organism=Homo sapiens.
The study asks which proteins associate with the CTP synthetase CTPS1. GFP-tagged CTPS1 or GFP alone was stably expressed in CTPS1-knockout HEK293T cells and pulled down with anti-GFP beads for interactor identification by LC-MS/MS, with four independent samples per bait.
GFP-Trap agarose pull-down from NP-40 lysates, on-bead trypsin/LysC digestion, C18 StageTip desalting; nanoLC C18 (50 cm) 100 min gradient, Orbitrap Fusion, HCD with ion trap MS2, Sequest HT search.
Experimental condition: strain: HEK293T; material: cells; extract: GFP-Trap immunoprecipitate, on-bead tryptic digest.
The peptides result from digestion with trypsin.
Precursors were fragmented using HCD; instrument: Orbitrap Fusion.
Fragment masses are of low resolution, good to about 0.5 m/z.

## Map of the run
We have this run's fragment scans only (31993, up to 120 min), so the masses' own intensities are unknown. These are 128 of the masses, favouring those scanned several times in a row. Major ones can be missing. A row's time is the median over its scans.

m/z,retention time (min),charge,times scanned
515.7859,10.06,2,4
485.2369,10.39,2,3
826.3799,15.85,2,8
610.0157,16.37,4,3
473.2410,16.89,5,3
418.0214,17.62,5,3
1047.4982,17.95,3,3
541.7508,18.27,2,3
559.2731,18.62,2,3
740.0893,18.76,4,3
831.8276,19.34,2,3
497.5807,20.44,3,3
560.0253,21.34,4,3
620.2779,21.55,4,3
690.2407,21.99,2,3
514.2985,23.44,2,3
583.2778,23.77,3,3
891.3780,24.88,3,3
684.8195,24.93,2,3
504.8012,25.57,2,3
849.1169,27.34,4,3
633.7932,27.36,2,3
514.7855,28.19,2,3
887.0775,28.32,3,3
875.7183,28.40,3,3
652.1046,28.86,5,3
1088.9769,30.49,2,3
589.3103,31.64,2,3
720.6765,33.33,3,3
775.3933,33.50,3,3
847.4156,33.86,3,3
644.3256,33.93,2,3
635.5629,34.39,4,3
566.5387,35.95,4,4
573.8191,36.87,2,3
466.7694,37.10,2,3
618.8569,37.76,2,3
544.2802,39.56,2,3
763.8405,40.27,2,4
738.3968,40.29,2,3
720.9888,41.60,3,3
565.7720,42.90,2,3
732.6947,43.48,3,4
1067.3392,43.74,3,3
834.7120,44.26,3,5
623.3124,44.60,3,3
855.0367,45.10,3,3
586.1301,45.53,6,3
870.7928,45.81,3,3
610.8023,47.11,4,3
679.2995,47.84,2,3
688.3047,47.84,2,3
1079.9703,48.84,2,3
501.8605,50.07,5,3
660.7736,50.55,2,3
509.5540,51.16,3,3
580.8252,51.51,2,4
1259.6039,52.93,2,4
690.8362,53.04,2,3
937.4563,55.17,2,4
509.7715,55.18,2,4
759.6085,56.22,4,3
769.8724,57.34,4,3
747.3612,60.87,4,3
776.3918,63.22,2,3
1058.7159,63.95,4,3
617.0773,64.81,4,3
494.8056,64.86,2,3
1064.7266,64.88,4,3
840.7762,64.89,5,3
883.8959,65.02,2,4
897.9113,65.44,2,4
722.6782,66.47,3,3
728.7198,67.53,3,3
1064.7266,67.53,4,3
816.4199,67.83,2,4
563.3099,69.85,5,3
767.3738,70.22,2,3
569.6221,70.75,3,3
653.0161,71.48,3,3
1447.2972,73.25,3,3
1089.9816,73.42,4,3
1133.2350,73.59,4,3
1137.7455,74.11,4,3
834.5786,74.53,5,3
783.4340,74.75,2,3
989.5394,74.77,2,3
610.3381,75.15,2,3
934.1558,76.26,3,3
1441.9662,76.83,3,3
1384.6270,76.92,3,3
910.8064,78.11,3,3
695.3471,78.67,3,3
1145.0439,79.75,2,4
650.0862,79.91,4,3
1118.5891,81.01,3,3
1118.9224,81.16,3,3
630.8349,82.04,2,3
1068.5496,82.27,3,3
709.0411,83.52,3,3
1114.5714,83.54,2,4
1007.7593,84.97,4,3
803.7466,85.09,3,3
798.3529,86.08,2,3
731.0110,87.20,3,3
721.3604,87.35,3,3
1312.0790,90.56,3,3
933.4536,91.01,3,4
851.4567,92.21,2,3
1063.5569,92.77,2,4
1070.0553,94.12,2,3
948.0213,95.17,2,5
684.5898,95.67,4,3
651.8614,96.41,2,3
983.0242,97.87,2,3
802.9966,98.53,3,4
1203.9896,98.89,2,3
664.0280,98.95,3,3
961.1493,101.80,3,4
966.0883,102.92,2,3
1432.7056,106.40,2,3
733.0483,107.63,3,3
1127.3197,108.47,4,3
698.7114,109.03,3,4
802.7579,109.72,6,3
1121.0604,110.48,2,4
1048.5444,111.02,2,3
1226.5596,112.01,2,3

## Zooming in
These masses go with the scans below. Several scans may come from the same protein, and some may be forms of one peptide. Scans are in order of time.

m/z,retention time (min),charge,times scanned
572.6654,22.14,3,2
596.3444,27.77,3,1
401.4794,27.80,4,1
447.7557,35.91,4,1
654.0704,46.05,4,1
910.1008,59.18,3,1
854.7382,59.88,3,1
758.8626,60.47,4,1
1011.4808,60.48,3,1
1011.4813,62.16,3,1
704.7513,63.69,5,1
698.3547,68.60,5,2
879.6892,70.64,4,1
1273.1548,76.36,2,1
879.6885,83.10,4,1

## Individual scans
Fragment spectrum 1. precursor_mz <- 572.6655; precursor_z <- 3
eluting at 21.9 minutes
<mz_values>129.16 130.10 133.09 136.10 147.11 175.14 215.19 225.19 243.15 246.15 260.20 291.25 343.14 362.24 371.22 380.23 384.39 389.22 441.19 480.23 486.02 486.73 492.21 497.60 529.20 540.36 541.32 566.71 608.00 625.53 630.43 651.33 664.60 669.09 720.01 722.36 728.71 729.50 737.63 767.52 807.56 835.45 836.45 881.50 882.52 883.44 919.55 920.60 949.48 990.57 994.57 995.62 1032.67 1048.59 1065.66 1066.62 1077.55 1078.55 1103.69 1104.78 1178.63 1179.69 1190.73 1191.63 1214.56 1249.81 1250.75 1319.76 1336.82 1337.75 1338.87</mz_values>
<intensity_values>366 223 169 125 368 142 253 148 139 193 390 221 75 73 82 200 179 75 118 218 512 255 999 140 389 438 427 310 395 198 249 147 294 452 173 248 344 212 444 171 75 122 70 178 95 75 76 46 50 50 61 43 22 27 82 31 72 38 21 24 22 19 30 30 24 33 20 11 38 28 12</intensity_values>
Peak identities: y1-H2O 129.16, y1 147.11, a2 215.19, b2-H2O or b4-H2O^2+ 225.19, b2 243.15, y2 260.20, y3-H2O 371.22, b3 380.23, y6^2+ 384.39, y3 389.22, y7^2+ 441.19, y13^3+ 492.21, y8^2+ 497.60, p-H2O^3+ 566.71, b11^2+ 608.00, y11^2+ 625.53, y5 630.43, b6 651.33, b12^2+ 664.60, y12^2+ 669.09, b13-H2O^2+ 720.01, b7 722.36, b13^2+ or y13-H2O^2+ 728.71, y13^2+ 737.63, y6 767.52, b8 835.45, b8 isotope 836.45, y7 881.50, y7 isotope 882.52, b9 949.48, y8 994.57, y8 isotope 995.62, y9-NH3 1048.59, y9 1065.66, y9 isotope 1066.62, y10 1178.63, y10 isotope 1179.69, b11 1214.56, y11 1249.81, y11 isotope 1250.75, y12 1336.82, y12 isotope 1337.75
Best hit: LEHSALAINHKLEIK
Confidence: 99%
Could also be: none
Source protein: CTP synthase 1 (CTPS1, P17812)

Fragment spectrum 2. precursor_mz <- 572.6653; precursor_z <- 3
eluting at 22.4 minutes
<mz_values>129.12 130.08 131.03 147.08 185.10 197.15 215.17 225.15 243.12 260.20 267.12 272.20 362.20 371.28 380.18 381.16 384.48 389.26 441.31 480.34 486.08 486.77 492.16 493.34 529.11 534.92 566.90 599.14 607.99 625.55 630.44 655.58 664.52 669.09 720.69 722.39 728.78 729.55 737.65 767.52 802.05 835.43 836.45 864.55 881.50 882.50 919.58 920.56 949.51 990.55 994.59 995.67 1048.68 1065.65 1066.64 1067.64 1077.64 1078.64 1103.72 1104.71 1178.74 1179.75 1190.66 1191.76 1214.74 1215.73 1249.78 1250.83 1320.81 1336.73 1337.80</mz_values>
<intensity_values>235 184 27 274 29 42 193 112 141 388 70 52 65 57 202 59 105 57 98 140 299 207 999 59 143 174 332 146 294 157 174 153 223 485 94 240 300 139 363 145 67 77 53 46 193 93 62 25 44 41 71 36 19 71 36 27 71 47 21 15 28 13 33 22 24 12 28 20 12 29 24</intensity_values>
The same precursor as scan 1 and at about the same time. The peaks in common include that scan's y9, y10, y11, y11^2+, y12, y12^2+, y13^2+ and y13^3+.
Peak identities: y1-H2O 129.12, y1 147.08, a2 215.17, b2-H2O 225.15, b2 243.12, y2 260.20, y3-H2O 371.28, b3 380.18, b3 isotope 381.16, y6^2+ 384.48, y3 389.26, y7^2+ 441.31, y13^3+ 492.16, b10-H2O^2+ or y14^3+ 534.92, p-H2O^3+ 566.90, b11^2+ 607.99, y11^2+ 625.55, y5 630.44, b12-H2O^2+ 655.58, b12^2+ 664.52, y12^2+ 669.09, b7 722.39, b13^2+ 728.78, y13^2+ 737.65, y6 767.52, y14^2+ 802.05, b8 835.43, b8 isotope 836.45, y7-NH3 864.55, y7 881.50, y7 isotope 882.50, b9 949.51, y8 994.59, y8 isotope 995.67, y9 1065.65, y9 isotope 1066.64, y10 1178.74, y10 isotope 1179.75, b11 1214.74, b11 isotope 1215.73, y11 1249.78, y11 isotope 1250.83, y12 1336.73, y12 isotope 1337.80
Best hit: LEHSALAINHKLEIK
Confidence: 99%
Could also be: none
Source protein: CTP synthase 1 (CTPS1, P17812)

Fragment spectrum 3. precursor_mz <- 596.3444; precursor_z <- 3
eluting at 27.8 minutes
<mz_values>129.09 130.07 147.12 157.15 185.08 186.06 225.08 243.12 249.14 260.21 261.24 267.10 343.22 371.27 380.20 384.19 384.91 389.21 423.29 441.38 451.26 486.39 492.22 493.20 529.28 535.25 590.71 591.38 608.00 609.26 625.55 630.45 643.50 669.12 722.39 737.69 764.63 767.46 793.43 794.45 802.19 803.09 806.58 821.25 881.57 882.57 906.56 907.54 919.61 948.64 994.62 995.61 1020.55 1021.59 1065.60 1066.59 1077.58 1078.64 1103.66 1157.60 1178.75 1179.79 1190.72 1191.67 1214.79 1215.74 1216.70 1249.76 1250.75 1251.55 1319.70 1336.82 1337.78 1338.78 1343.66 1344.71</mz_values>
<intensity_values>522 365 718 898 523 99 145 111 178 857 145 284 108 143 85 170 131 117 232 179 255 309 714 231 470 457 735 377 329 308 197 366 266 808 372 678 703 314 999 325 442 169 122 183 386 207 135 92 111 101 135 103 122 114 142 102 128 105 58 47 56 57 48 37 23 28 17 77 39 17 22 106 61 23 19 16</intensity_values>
Compared with scan 1, this peptide measures about 71.04 Da heavier. The peaks in common include that scan's y9, y10, y11, y11^2+, y12, y12^2+, y13^2+ and y13^3+. Moved by the same mass: that scan's b3 to 451.26 (b4 here), b6 to 722.39 (b7 here), b7 to 793.43 (b8 here), b8 to 906.56 (b9 here), b9 to 1020.55 (b10 here).
Peak identities: y1-H2O 129.09, y1 147.12, a2 157.15, b2 185.08, y2 260.21, y3-H2O 371.27, y6^2+ 384.19, y3 389.21, a4 423.29, y7^2+ 441.38, b4 451.26, y13^3+ 492.22, y14^3+ 535.25, p-H2O^3+ 590.71, b6 609.26, y11^2+ 625.55, y5 630.45, b12^2+ 643.50, y12^2+ 669.12, b7 722.39, y13^2+ 737.69, b14^2+ 764.63, y6 767.46, b8 793.43, b8 isotope 794.45, y14^2+ 802.19, b15^2+ 821.25, y7 881.57, y7 isotope 882.57, b9 906.56, b9 isotope 907.54, y8 994.62, y8 isotope 995.61, b10 1020.55, y9 1065.60, y9 isotope 1066.59, b11 1157.60, y10 1178.75, y11 1249.76, y11 isotope 1250.75, y12-NH3 1319.70, y12 1336.82, y12 isotope 1337.78
Best hit: ALEHSALAINHKLEIK
Confidence: 99%
Could also be: none
Source protein: CTP synthase 1 (CTPS1, P17812)

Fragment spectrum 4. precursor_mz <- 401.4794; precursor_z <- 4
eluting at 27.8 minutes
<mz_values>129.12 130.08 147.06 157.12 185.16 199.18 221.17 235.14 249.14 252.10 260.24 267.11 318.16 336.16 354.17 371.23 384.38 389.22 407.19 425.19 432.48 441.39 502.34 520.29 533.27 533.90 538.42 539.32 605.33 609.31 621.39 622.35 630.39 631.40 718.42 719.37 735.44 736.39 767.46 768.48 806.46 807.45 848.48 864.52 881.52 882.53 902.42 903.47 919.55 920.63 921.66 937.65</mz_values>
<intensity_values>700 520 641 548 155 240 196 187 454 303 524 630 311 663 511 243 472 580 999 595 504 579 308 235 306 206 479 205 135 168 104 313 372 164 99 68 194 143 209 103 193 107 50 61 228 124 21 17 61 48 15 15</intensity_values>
Compared with scan 2, this peptide measures about 113.09 Da lighter. Shared peaks include that scan's y1, y2, y3, y5, y6, y6^2+, y7 and y7^2+. Moved by the same mass: that scan's b3 to 267.11 (b2 here), b7 to 609.31 (b6 here).
Peak identities: y1-H2O 129.12, y1 147.06, b2-H2O 249.14, y2 260.24, b2 267.11, b3-H2O 336.16, b3 354.17, y3-H2O 371.23, y6^2+ 384.38, y3 389.22, b4-H2O 407.19, b4 425.19, y7^2+ 441.39, y4 502.34, b5-H2O 520.29, y9^2+ 533.27, b5 538.42, b5 isotope 539.32, b6 609.31, y5 630.39, y5 isotope 631.40, y6 767.46, y6 isotope 768.48, y7-NH3 864.52, y7 881.52, y7 isotope 882.53
Best hit: EHSALAINHKLEIK
Confidence: 99%
Could also be: none
Source protein: CTP synthase 1 (CTPS1, P17812)

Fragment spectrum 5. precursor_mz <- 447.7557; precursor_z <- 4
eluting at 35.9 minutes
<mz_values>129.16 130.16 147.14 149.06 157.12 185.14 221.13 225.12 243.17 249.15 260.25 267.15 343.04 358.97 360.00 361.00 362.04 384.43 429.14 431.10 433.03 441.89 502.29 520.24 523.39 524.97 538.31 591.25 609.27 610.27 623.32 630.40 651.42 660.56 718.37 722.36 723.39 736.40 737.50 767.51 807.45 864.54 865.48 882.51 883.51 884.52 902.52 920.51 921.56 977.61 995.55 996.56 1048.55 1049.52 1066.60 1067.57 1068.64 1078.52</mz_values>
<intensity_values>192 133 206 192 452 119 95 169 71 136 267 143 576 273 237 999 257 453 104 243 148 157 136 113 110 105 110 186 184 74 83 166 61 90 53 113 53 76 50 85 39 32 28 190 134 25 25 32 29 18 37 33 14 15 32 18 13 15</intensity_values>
Compared with scan 3, this peptide measures about 0.98 Da heavier. The peaks in common include scan 3's b2, b6, b7, y1, y2, y5, y6 and y6^2+.
Peak identities: y1-H2O 129.16, y1 147.14, a2 157.12, b2 185.14, y2-NH3 243.17, y2 260.25, y6^2+ 384.43, y7^2+ 441.89, y4 502.29, b5-H2O 520.24, y9-H2O^2+ 524.97, b5 538.31, b6-H2O 591.25, b6 609.27, b6 isotope 610.27, y5 630.40, y12-H2O^2+ 660.56, b7 722.36, b7 isotope 723.39, y6 767.51, y7-H2O 864.54, y7 882.51, y7 isotope 883.51, y8 995.55, y9 1066.60, y9 isotope 1067.57
Best hit: ALEHSALAIN(deam)HKLEIK
Confidence: 99%
Could also be: none
Source protein: CTP synthase 1 (CTPS1, P17812)

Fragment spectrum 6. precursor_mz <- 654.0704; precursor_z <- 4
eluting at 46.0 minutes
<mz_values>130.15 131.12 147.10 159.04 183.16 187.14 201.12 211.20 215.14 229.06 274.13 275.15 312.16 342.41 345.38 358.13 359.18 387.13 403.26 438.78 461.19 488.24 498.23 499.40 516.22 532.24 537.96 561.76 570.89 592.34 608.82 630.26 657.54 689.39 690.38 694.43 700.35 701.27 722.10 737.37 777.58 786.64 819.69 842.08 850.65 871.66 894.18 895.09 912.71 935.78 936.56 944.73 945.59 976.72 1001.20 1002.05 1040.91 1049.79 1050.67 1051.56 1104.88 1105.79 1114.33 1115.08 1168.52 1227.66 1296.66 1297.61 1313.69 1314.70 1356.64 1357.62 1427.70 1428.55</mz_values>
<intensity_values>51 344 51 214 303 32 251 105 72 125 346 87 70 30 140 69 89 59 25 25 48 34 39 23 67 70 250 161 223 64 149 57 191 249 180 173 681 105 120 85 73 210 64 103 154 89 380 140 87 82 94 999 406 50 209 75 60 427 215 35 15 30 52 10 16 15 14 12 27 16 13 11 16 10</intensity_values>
Peak identities: y1-NH3 130.15, a2 131.12, y1 147.10, b3 274.13, a4 359.18, b4 387.13, y3 461.19, a5 488.24, b5-H2O 498.23, b5 516.22, y4 532.24, y9^2+ 608.82, y15^3+ 630.26, y10^2+ 657.54, y17^3+ 700.35, y11^2+ 722.10, y12-H2O^2+ 777.58, y12^2+ 786.64, y13^2+ 850.65, y14^2+ 894.18, y15^2+ 944.73, y16^2+ 1001.20, y17^2+ 1049.79, y18^2+ 1114.33, y10 1313.69, y10 isotope 1314.70
Best hit: SADLEPITSQEEPVRYHEAWQK
Confidence: 99%
Could also be: none
Source protein: CTP synthase 1 (CTPS1, P17812)

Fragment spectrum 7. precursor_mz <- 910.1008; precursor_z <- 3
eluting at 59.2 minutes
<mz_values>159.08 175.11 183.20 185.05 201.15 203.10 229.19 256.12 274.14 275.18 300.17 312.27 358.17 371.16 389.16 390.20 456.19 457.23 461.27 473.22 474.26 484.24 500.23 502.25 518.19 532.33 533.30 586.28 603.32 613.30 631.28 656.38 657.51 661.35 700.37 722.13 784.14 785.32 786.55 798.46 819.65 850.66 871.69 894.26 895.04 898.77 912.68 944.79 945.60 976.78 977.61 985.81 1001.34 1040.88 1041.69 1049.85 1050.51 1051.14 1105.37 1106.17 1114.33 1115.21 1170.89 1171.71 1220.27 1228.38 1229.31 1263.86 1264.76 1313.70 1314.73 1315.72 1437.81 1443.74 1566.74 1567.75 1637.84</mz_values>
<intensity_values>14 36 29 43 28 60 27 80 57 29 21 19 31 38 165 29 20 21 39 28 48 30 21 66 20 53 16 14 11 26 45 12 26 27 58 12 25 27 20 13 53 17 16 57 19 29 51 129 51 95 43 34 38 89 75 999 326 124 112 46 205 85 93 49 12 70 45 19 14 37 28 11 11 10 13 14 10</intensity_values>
Against scan 6, this peptide measures about 115.03 Da heavier. Shared peaks include that scan's y3, y4, y10, y10^2+, y15^2+, y17^2+ and y18^2+. Shifted by that mass: scan 6's b3 to 389.16 (b4 here), b4 to 502.25 (b5 here), b5 to 631.28 (b6 here).
Peak identities: imm W 159.08, a2 175.11, b2-H2O 185.05, b2 203.10, b3-H2O 256.12, b3 274.14, b4-H2O 371.16, b4 389.16, b4 isotope 390.20, y3 461.27, a5 474.26, b5-H2O 484.24, b5 502.25, y4 532.33, y4 isotope 533.30, b6-H2O 613.30, b6 631.28, y10^2+ 657.51, y5 661.35, y6 798.46, y15^2+ 944.79, y17-H2O^2+ or y17-NH3^2+ 1040.88, y17^2+ 1049.85, y18-H2O^2+ or y18-NH3^2+ 1105.37, y18^2+ 1114.33, y19^2+ 1170.89, y20^2+ 1228.38, y10 1313.70, y10 isotope 1314.73
Best hit: DSADLEPITSQEEPVRYHEAWQK
Confidence: 99%
Could also be: none
Source protein: CTP synthase 1 (CTPS1, P17812)

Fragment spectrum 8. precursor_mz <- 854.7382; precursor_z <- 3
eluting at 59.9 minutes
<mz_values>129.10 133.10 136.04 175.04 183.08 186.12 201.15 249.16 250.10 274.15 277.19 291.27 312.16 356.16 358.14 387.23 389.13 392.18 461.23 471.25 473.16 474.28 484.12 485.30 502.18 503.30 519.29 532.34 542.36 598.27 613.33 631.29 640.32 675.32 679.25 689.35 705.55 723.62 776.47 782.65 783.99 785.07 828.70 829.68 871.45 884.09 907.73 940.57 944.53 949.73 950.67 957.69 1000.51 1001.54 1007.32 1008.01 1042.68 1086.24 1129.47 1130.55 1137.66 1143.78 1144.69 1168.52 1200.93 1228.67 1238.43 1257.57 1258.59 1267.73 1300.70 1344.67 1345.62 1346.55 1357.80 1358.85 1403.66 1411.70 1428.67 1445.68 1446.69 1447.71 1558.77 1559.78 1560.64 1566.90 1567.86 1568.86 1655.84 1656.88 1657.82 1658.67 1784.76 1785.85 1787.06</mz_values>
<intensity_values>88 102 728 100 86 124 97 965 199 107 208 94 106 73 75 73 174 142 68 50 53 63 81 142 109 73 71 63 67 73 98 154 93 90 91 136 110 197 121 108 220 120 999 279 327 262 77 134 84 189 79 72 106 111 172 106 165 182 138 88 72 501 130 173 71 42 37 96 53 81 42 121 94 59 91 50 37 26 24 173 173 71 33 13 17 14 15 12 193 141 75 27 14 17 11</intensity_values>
Peak identities: imm Y 136.04, y2-H2O 201.15, a2 249.16, b2 277.19, y3 356.16, b3 392.18, b4-H2O 461.23, y4 519.29, b5-H2O 532.34, y5 675.32, y12^2+ 723.62, y14^2+ 828.70, y7 871.45, y15-H2O^2+ 884.09, y16-H2O^2+ 940.57, b17^2+ 944.53, y16^2+ 949.73, y8 1000.51, y17^2+ 1007.32, y18^2+ 1042.68, y19^2+ 1086.24, y9 1129.47, y9 isotope 1130.55, y20^2+ 1143.78, y10 1257.57, y10 isotope 1258.59, y11 1344.67, y11 isotope 1345.62, y12-NH3 1428.67, y12 1445.68, y12 isotope 1446.69, y13 1558.77, y13 isotope 1559.78, y14 1655.84, y14 isotope 1656.88, y15 1784.76, y15 isotope 1785.85
Best hit: YIDSADLEPITSQEEPVRYHEA
Confidence: 99%
Could also be: none
Source protein: CTP synthase 1 (CTPS1, P17812)

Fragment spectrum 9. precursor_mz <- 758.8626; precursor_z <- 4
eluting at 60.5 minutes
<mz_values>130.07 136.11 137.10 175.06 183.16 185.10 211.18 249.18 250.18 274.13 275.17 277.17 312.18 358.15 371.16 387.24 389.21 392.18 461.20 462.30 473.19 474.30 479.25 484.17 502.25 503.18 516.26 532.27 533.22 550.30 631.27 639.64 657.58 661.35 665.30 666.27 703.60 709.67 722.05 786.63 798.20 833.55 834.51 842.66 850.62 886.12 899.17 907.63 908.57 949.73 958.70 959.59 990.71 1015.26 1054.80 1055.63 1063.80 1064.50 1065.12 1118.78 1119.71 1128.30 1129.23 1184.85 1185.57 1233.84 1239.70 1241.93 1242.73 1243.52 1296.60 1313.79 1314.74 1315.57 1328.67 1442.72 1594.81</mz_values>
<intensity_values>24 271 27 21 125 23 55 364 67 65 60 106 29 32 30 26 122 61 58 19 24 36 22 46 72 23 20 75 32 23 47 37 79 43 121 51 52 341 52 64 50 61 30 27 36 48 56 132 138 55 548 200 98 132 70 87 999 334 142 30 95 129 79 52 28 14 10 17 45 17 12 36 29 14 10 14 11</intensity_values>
Compared with scan 7, this peptide measures about 304.14 Da heavier. Recurring here: that scan's y5, y10 and y10^2+.
Peak identities: y1-NH3 130.07, imm Y 136.11, a2 249.18, b2 277.17, b3 392.18, b4 479.25, b5 550.30, y10^2+ 657.58, y5 661.35, b6 665.30, b6 isotope 666.27, y17^3+ 709.67, y11^2+ 722.05, y12^2+ 786.63, y13^2+ 850.62, b8 or y14^2+ 907.63, y15^2+ or b17^2+ 958.70, y16^2+ 1015.26, y17^2+ 1063.80, y18^2+ 1128.30, y19^2+ 1184.85, y10 1313.79, y10 isotope 1314.74, y11 1442.72
Best hit: YIDSADLEPITS(fo)QEEPVRYHEAWQK
Confidence: 50%
Could also be: YIDSADLEPIT(fo)SQEEPVRYHEAWQK (prob. 35%)
Source protein: CTP synthase 1 (CTPS1, P17812)

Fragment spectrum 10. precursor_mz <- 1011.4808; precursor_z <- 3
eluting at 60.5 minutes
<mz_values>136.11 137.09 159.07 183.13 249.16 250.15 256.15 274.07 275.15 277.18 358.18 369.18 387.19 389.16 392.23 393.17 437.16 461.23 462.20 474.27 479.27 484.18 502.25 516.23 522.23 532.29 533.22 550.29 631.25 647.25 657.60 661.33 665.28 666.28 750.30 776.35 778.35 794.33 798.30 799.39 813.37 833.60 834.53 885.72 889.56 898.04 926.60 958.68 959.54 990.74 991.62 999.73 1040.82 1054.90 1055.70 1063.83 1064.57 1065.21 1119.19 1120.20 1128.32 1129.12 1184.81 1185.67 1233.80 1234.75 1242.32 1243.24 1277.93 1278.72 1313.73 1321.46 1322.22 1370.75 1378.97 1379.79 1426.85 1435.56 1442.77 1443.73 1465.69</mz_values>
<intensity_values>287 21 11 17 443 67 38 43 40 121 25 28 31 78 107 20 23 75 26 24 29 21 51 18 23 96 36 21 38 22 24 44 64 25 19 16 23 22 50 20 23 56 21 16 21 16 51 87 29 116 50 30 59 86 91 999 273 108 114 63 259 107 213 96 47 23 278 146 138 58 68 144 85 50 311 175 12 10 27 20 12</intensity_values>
Compared with scan 7, this peptide measures about 304.14 Da heavier. Shared peaks include that scan's y4, y5, y6, y10 and y10^2+.
Peak identities: imm Y 136.11, imm W 159.07, a2 249.16, b2 277.18, b3 392.23, b3 isotope 393.17, b4 479.27, y4 532.29, y4 isotope 533.22, b5 550.29, b6-H2O 647.25, y10^2+ 657.60, y5 661.33, b6 665.28, b6 isotope 666.28, b7 778.35, y6 798.30, y6 isotope 799.39, y15^2+ or b17^2+ 958.68, y17-H2O^2+ or y17-NH3^2+ 1054.90, y17^2+ 1063.83, y18-H2O^2+ 1119.19, y18^2+ 1128.32, y19^2+ 1184.81, y20^2+ or b21-H2O^2+ 1242.32, y21^2+ or b22-H2O^2+ 1277.93, y10 1313.73, y22^2+ 1321.46, y23^2+ 1378.97, y11 1442.77
Best hit: YIDSADLEPITS(fo)QEEPVRYHEAWQK
Confidence: 50%
Could also be: YIDSADLEPIT(fo)SQEEPVRYHEAWQK (prob. 35%)
Source protein: CTP synthase 1 (CTPS1, P17812)

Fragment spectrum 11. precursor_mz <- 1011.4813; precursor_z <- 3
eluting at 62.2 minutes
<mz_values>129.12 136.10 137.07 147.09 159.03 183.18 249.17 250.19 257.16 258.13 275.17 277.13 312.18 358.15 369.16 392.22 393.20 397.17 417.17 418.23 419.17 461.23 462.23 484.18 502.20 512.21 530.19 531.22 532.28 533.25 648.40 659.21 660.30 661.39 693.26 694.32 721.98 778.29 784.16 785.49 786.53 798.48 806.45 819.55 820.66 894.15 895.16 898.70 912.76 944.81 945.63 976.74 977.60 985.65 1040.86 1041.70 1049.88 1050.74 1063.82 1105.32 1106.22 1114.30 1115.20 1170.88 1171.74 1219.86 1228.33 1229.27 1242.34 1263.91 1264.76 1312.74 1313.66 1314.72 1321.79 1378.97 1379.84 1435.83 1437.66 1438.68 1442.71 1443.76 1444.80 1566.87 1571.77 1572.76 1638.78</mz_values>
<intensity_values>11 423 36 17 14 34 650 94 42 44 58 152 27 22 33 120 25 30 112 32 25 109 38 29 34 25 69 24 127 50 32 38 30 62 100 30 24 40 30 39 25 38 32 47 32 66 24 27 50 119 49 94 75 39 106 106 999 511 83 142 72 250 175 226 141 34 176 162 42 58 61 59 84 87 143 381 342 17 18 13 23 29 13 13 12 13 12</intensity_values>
Against scan 7, the neutral mass is about 304.14 Da heavier. The peaks in common include scan 7's y5, y6, y10, y15^2+, y17^2+, y18^2+, y19^2+ and y20^2+. Shifted by that mass: scan 7's b4 to 693.26 (b6 here), b5 to 806.45 (b7 here).
Peak identities: y1-H2O 129.12, imm Y 136.10, y1 147.09, imm W 159.03, a2 249.17, y2-H2O 257.16, y2-NH3 258.13, y2 275.17, b2 277.13, b3 392.22, b3 isotope 393.20, y3 461.23, y3 isotope 462.23, y4 532.28, y4 isotope 533.25, y5 661.39, b6 693.26, b6 isotope 694.32, y11^2+ 721.98, y6 798.48, b7 806.45, y14^2+ 894.15, y15^2+ 944.81, y17^2+ 1049.88, y18^2+ 1114.30, y19^2+ 1170.88, y20^2+ 1228.33, y10 1313.66, y10 isotope 1314.72, y23^2+ 1378.97, y11 1442.71, y12 1571.77
Best hit: YIDS(fo)ADLEPITSQEEPVRYHEAWQK
Confidence: 80%
Could also be: none
Source protein: CTP synthase 1 (CTPS1, P17812), if the peptide is right

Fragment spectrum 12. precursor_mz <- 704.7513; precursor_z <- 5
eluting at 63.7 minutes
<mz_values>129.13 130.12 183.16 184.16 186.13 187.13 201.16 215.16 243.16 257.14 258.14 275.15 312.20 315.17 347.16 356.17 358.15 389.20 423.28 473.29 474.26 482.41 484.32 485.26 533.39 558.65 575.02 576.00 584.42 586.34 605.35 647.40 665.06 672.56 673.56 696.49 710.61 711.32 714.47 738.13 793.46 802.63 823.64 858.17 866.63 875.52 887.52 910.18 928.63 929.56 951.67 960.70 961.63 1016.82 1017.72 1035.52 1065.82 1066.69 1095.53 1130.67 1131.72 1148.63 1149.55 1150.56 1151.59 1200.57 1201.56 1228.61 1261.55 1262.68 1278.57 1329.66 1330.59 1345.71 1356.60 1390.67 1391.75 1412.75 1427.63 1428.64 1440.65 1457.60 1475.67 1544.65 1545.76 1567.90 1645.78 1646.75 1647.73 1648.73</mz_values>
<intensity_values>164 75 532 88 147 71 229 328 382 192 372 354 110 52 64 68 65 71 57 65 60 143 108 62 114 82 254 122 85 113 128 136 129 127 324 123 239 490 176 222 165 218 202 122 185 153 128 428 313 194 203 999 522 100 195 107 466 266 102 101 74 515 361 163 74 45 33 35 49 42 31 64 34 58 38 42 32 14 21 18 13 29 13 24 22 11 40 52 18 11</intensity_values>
Peak identities: y1-H2O 129.13, a2 215.16, b2 243.16, y2-H2O 257.14, y2-NH3 258.14, y2 275.15, y5^2+ 347.16, b3 356.17, b4 484.32, b10^2+ 575.02, b5 647.40, y10^2+ 673.56, y11^2+ 738.13, y12^2+ 802.63, y13^2+ 866.63, b7 875.52, y14^2+ 910.18, y15-H2O^2+ 951.67, y15^2+ 960.70, y16^2+ 1016.82, y17^2+ 1065.82, b10 1148.63, b11 1261.55, b11 isotope 1262.68, b12 1390.67, b12 isotope 1391.75, y11-NH3 1457.60
Best hit: LEIKYIDSADLEPITSQEEPVRYHEAW(diox)QK
Confidence: 80%
Could also be: none
Source protein: CTP synthase 1 (CTPS1, P17812), if the peptide is right

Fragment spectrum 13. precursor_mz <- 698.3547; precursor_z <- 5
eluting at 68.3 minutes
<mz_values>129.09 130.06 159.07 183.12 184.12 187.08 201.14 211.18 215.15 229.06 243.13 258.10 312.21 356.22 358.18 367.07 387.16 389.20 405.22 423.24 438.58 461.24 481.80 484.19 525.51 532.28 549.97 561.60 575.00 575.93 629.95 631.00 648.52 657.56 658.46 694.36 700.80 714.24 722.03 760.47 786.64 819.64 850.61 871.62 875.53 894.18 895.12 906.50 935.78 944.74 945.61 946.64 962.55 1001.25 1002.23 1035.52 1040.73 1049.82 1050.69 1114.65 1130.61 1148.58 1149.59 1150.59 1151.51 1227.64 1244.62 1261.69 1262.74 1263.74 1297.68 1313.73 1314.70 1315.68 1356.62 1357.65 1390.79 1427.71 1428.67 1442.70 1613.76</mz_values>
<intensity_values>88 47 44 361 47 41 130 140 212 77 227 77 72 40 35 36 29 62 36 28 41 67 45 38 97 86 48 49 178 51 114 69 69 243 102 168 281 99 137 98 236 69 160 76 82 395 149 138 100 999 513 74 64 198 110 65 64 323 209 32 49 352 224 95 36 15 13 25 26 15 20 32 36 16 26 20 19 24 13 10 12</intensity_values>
Compared with scan 7, the neutral mass is about 759.46 Da heavier. The peaks in common include that scan's y3, y4, y10, y10^2+, y15^2+ and y17^2+. Moved by the same mass: that scan's b2 to 962.55 (b8 here), b4 to 1148.58 (b10 here), b5 to 1261.69 (b11 here), b6 to 1390.79 (b12 here).
Peak identities: y1-H2O 129.09, imm W 159.07, a2 215.15, b2 243.13, y2-NH3 258.10, b3 356.22, y3 461.24, b4 484.19, y4 532.28, b10^2+ 575.00, y15^3+ 629.95, y10^2+ 657.56, y11^2+ 722.03, b6 760.47, y12^2+ 786.64, y13^2+ 850.61, b7 875.53, y14^2+ 894.18, y15-H2O^2+ or y15-NH3^2+ 935.78, y15^2+ 944.74, b8 962.55, y16^2+ 1001.25, y17^2+ 1049.82, b10-H2O 1130.61, b10 1148.58, b10 isotope 1149.59, b11 1261.69, y10 1313.73, b12 1390.79, y11 1442.70
Best hit: LEIKYIDSADLEPITSQEEPVRYHEAWQK
Confidence: 99%
Could also be: none
Source protein: CTP synthase 1 (CTPS1, P17812)

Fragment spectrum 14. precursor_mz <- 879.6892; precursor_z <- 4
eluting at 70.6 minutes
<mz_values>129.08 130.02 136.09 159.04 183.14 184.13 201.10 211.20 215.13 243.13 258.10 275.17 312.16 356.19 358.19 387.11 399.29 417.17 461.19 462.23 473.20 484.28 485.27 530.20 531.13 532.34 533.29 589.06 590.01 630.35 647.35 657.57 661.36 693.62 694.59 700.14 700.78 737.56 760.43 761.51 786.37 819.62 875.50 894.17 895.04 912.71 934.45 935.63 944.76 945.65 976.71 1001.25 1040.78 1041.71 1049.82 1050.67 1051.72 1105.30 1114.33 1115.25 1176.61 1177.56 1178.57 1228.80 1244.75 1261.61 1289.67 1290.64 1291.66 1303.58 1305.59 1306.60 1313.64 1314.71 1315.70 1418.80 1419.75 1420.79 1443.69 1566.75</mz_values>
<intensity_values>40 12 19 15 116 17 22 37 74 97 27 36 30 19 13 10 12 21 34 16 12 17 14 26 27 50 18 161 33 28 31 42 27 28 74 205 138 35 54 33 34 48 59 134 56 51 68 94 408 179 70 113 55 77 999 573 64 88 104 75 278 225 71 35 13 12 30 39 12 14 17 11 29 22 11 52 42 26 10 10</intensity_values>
Relative to scan 13, the neutral mass is about 27.99 Da heavier. Recurring here: that scan's y4, y10, y10^2+, y12^2+, y14^2+, y15^2+, y16^2+ and y17^2+. Shifted by that mass, divided by the ion's charge: scan 13's b10 to 1176.61, b10^2+ to 589.06, b11 to 1289.67, b12 to 1418.80.
Peak identities: y1-H2O 129.08, imm Y 136.09, a2 215.13, b2 243.13, y2 275.17, y3 461.19, y4 532.34, y4 isotope 533.29, b10^2+ 589.06, b5 647.35, y10^2+ 657.57, y5 661.36, y17^3+ 700.14, b6 760.43, b6 isotope 761.51, y12^2+ 786.37, b7 875.50, y14^2+ 894.17, y15-H2O^2+ 935.63, y15^2+ 944.76, y16^2+ 1001.25, y17^2+ 1049.82, y18-H2O^2+ 1105.30, y18^2+ 1114.33, b10 1176.61, b10 isotope 1177.56, b11 1289.67, y10 1313.64, y10 isotope 1314.71, b12 1418.80, b12 isotope 1419.75
Best hit: LEIKYIDS(fo)ADLEPITSQEEPVRYHEAWQK
Confidence: 85%
Could also be: none
Source protein: CTP synthase 1 (CTPS1, P17812)

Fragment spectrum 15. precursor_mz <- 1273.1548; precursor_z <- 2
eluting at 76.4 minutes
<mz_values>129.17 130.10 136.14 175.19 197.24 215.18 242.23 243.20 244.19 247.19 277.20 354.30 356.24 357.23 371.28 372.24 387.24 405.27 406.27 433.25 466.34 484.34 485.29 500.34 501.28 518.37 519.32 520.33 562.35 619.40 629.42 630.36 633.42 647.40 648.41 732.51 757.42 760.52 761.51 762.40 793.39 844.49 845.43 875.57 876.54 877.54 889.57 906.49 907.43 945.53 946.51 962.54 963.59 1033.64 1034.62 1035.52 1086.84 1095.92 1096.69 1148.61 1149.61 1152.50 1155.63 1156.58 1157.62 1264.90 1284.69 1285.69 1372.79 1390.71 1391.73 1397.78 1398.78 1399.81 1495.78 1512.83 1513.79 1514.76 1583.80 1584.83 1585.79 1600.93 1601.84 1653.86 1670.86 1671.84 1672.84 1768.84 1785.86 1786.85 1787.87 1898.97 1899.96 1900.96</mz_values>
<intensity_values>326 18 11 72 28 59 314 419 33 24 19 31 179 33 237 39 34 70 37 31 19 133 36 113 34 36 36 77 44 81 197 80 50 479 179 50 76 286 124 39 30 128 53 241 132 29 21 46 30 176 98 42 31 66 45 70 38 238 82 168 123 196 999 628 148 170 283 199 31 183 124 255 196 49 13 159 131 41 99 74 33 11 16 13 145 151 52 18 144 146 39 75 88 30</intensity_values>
Relative to scan 13, this peptide measures about 942.44 Da lighter. Recurring here: scan 13's b2, b3, b4, b6, b7, b8, b10 and b12. Moved by the same mass: that scan's y10 to 371.28 (y3 here), y11 to 500.34 (y4 here).
Peak identities: imm Y 136.14, y1 175.19, a2 215.18, b2 243.20, y3-NH3 354.30, b3 356.24, b3 isotope 357.23, y3 371.28, y3 isotope 372.24, b4-H2O 466.34, b4 484.34, b4 isotope 485.29, y4 500.34, y4 isotope 501.28, a5 619.40, y5 or b5-H2O 629.42, b5 647.40, b5 isotope 648.41, a6 732.51, y6 757.42, b6 760.52, b6 isotope 761.51, y7 844.49, y7 isotope 845.43, b7 875.57, b7 isotope 876.54, y8 or b8-NH3 945.53, b8 962.54, b8 isotope 963.59, b9 1033.64, b9 isotope 1034.62, y19^2+ 1095.92, b10 1148.61, b10 isotope 1149.61, y10 1155.63, y10 isotope 1156.58, y11 1284.69, y11 isotope 1285.69, b12-H2O 1372.79, b12 1390.71, b12 isotope 1391.73, y12 1397.78, y12 isotope 1398.78, y13-NH3 1495.78, y13 1512.83, y13 isotope 1513.79, y14 1583.80, y14 isotope 1584.83, b14 1600.93, y15-NH3 1653.86, y15 1670.86, y15 isotope 1671.84, y16-NH3 1768.84, y16 1785.86, y16 isotope 1786.85
Best hit: LEIKYIDSADLEPITSQEEPVR
Confidence: 99%
Could also be: none
Source protein: CTP synthase 1 (CTPS1, P17812)

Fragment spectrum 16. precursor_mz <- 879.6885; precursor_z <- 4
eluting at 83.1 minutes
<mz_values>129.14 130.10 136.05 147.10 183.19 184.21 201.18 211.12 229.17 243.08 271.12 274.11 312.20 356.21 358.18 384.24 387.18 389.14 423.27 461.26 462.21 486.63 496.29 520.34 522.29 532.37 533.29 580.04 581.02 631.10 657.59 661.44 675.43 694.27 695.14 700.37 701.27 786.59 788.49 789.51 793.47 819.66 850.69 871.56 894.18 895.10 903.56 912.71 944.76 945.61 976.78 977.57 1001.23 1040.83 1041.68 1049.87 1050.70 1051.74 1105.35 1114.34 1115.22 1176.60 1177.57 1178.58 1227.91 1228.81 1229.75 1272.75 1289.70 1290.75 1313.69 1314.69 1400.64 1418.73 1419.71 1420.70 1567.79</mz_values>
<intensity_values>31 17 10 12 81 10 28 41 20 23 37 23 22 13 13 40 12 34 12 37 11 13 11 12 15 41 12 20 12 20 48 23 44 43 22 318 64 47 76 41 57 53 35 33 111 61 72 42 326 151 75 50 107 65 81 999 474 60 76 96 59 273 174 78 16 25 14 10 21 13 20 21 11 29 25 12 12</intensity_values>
Peak identities: no ion series assigned
Best hit: not identified

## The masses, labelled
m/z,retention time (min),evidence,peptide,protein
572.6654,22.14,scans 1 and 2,LEHSALAINHKLEIK,CTPS1
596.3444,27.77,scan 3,ALEHSALAINHKLEIK,CTPS1
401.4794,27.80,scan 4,EHSALAINHKLEIK,CTPS1
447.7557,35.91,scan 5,ALEHSALAIN(deam)HKLEIK,CTPS1
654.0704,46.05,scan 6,SADLEPITSQEEPVRYHEAWQK,CTPS1
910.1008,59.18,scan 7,DSADLEPITSQEEPVRYHEAWQK,CTPS1
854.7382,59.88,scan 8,YIDSADLEPITSQEEPVRYHEA,CTPS1
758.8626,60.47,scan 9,YIDSADLEPITS(fo)QEEPVRYHEAWQK (site uncertain),CTPS1
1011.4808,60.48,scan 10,YIDSADLEPITS(fo)QEEPVRYHEAWQK (site uncertain),CTPS1
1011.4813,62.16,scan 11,YIDS(fo)ADLEPITSQEEPVRYHEAWQK (uncertain),"CTPS1, if the peptide is right"
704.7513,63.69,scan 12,LEIKYIDSADLEPITSQEEPVRYHEAW(diox)QK (uncertain),"CTPS1, if the peptide is right"
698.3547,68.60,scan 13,LEIKYIDSADLEPITSQEEPVRYHEAWQK,CTPS1
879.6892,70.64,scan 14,LEIKYIDS(fo)ADLEPITSQEEPVRYHEAWQK,CTPS1
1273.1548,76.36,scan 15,LEIKYIDSADLEPITSQEEPVR,CTPS1
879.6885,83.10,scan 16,unassigned,-

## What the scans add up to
- Scans 1, 2, 3, 4, 5, 6, 7, 8, 9, 10, 13, 14 and 15: 9 peptides of CTP synthase 1 (CTPS1, P17812). These scans cover residues 320-360 of its 591 residues. Scans 11 and 12 may belong here too.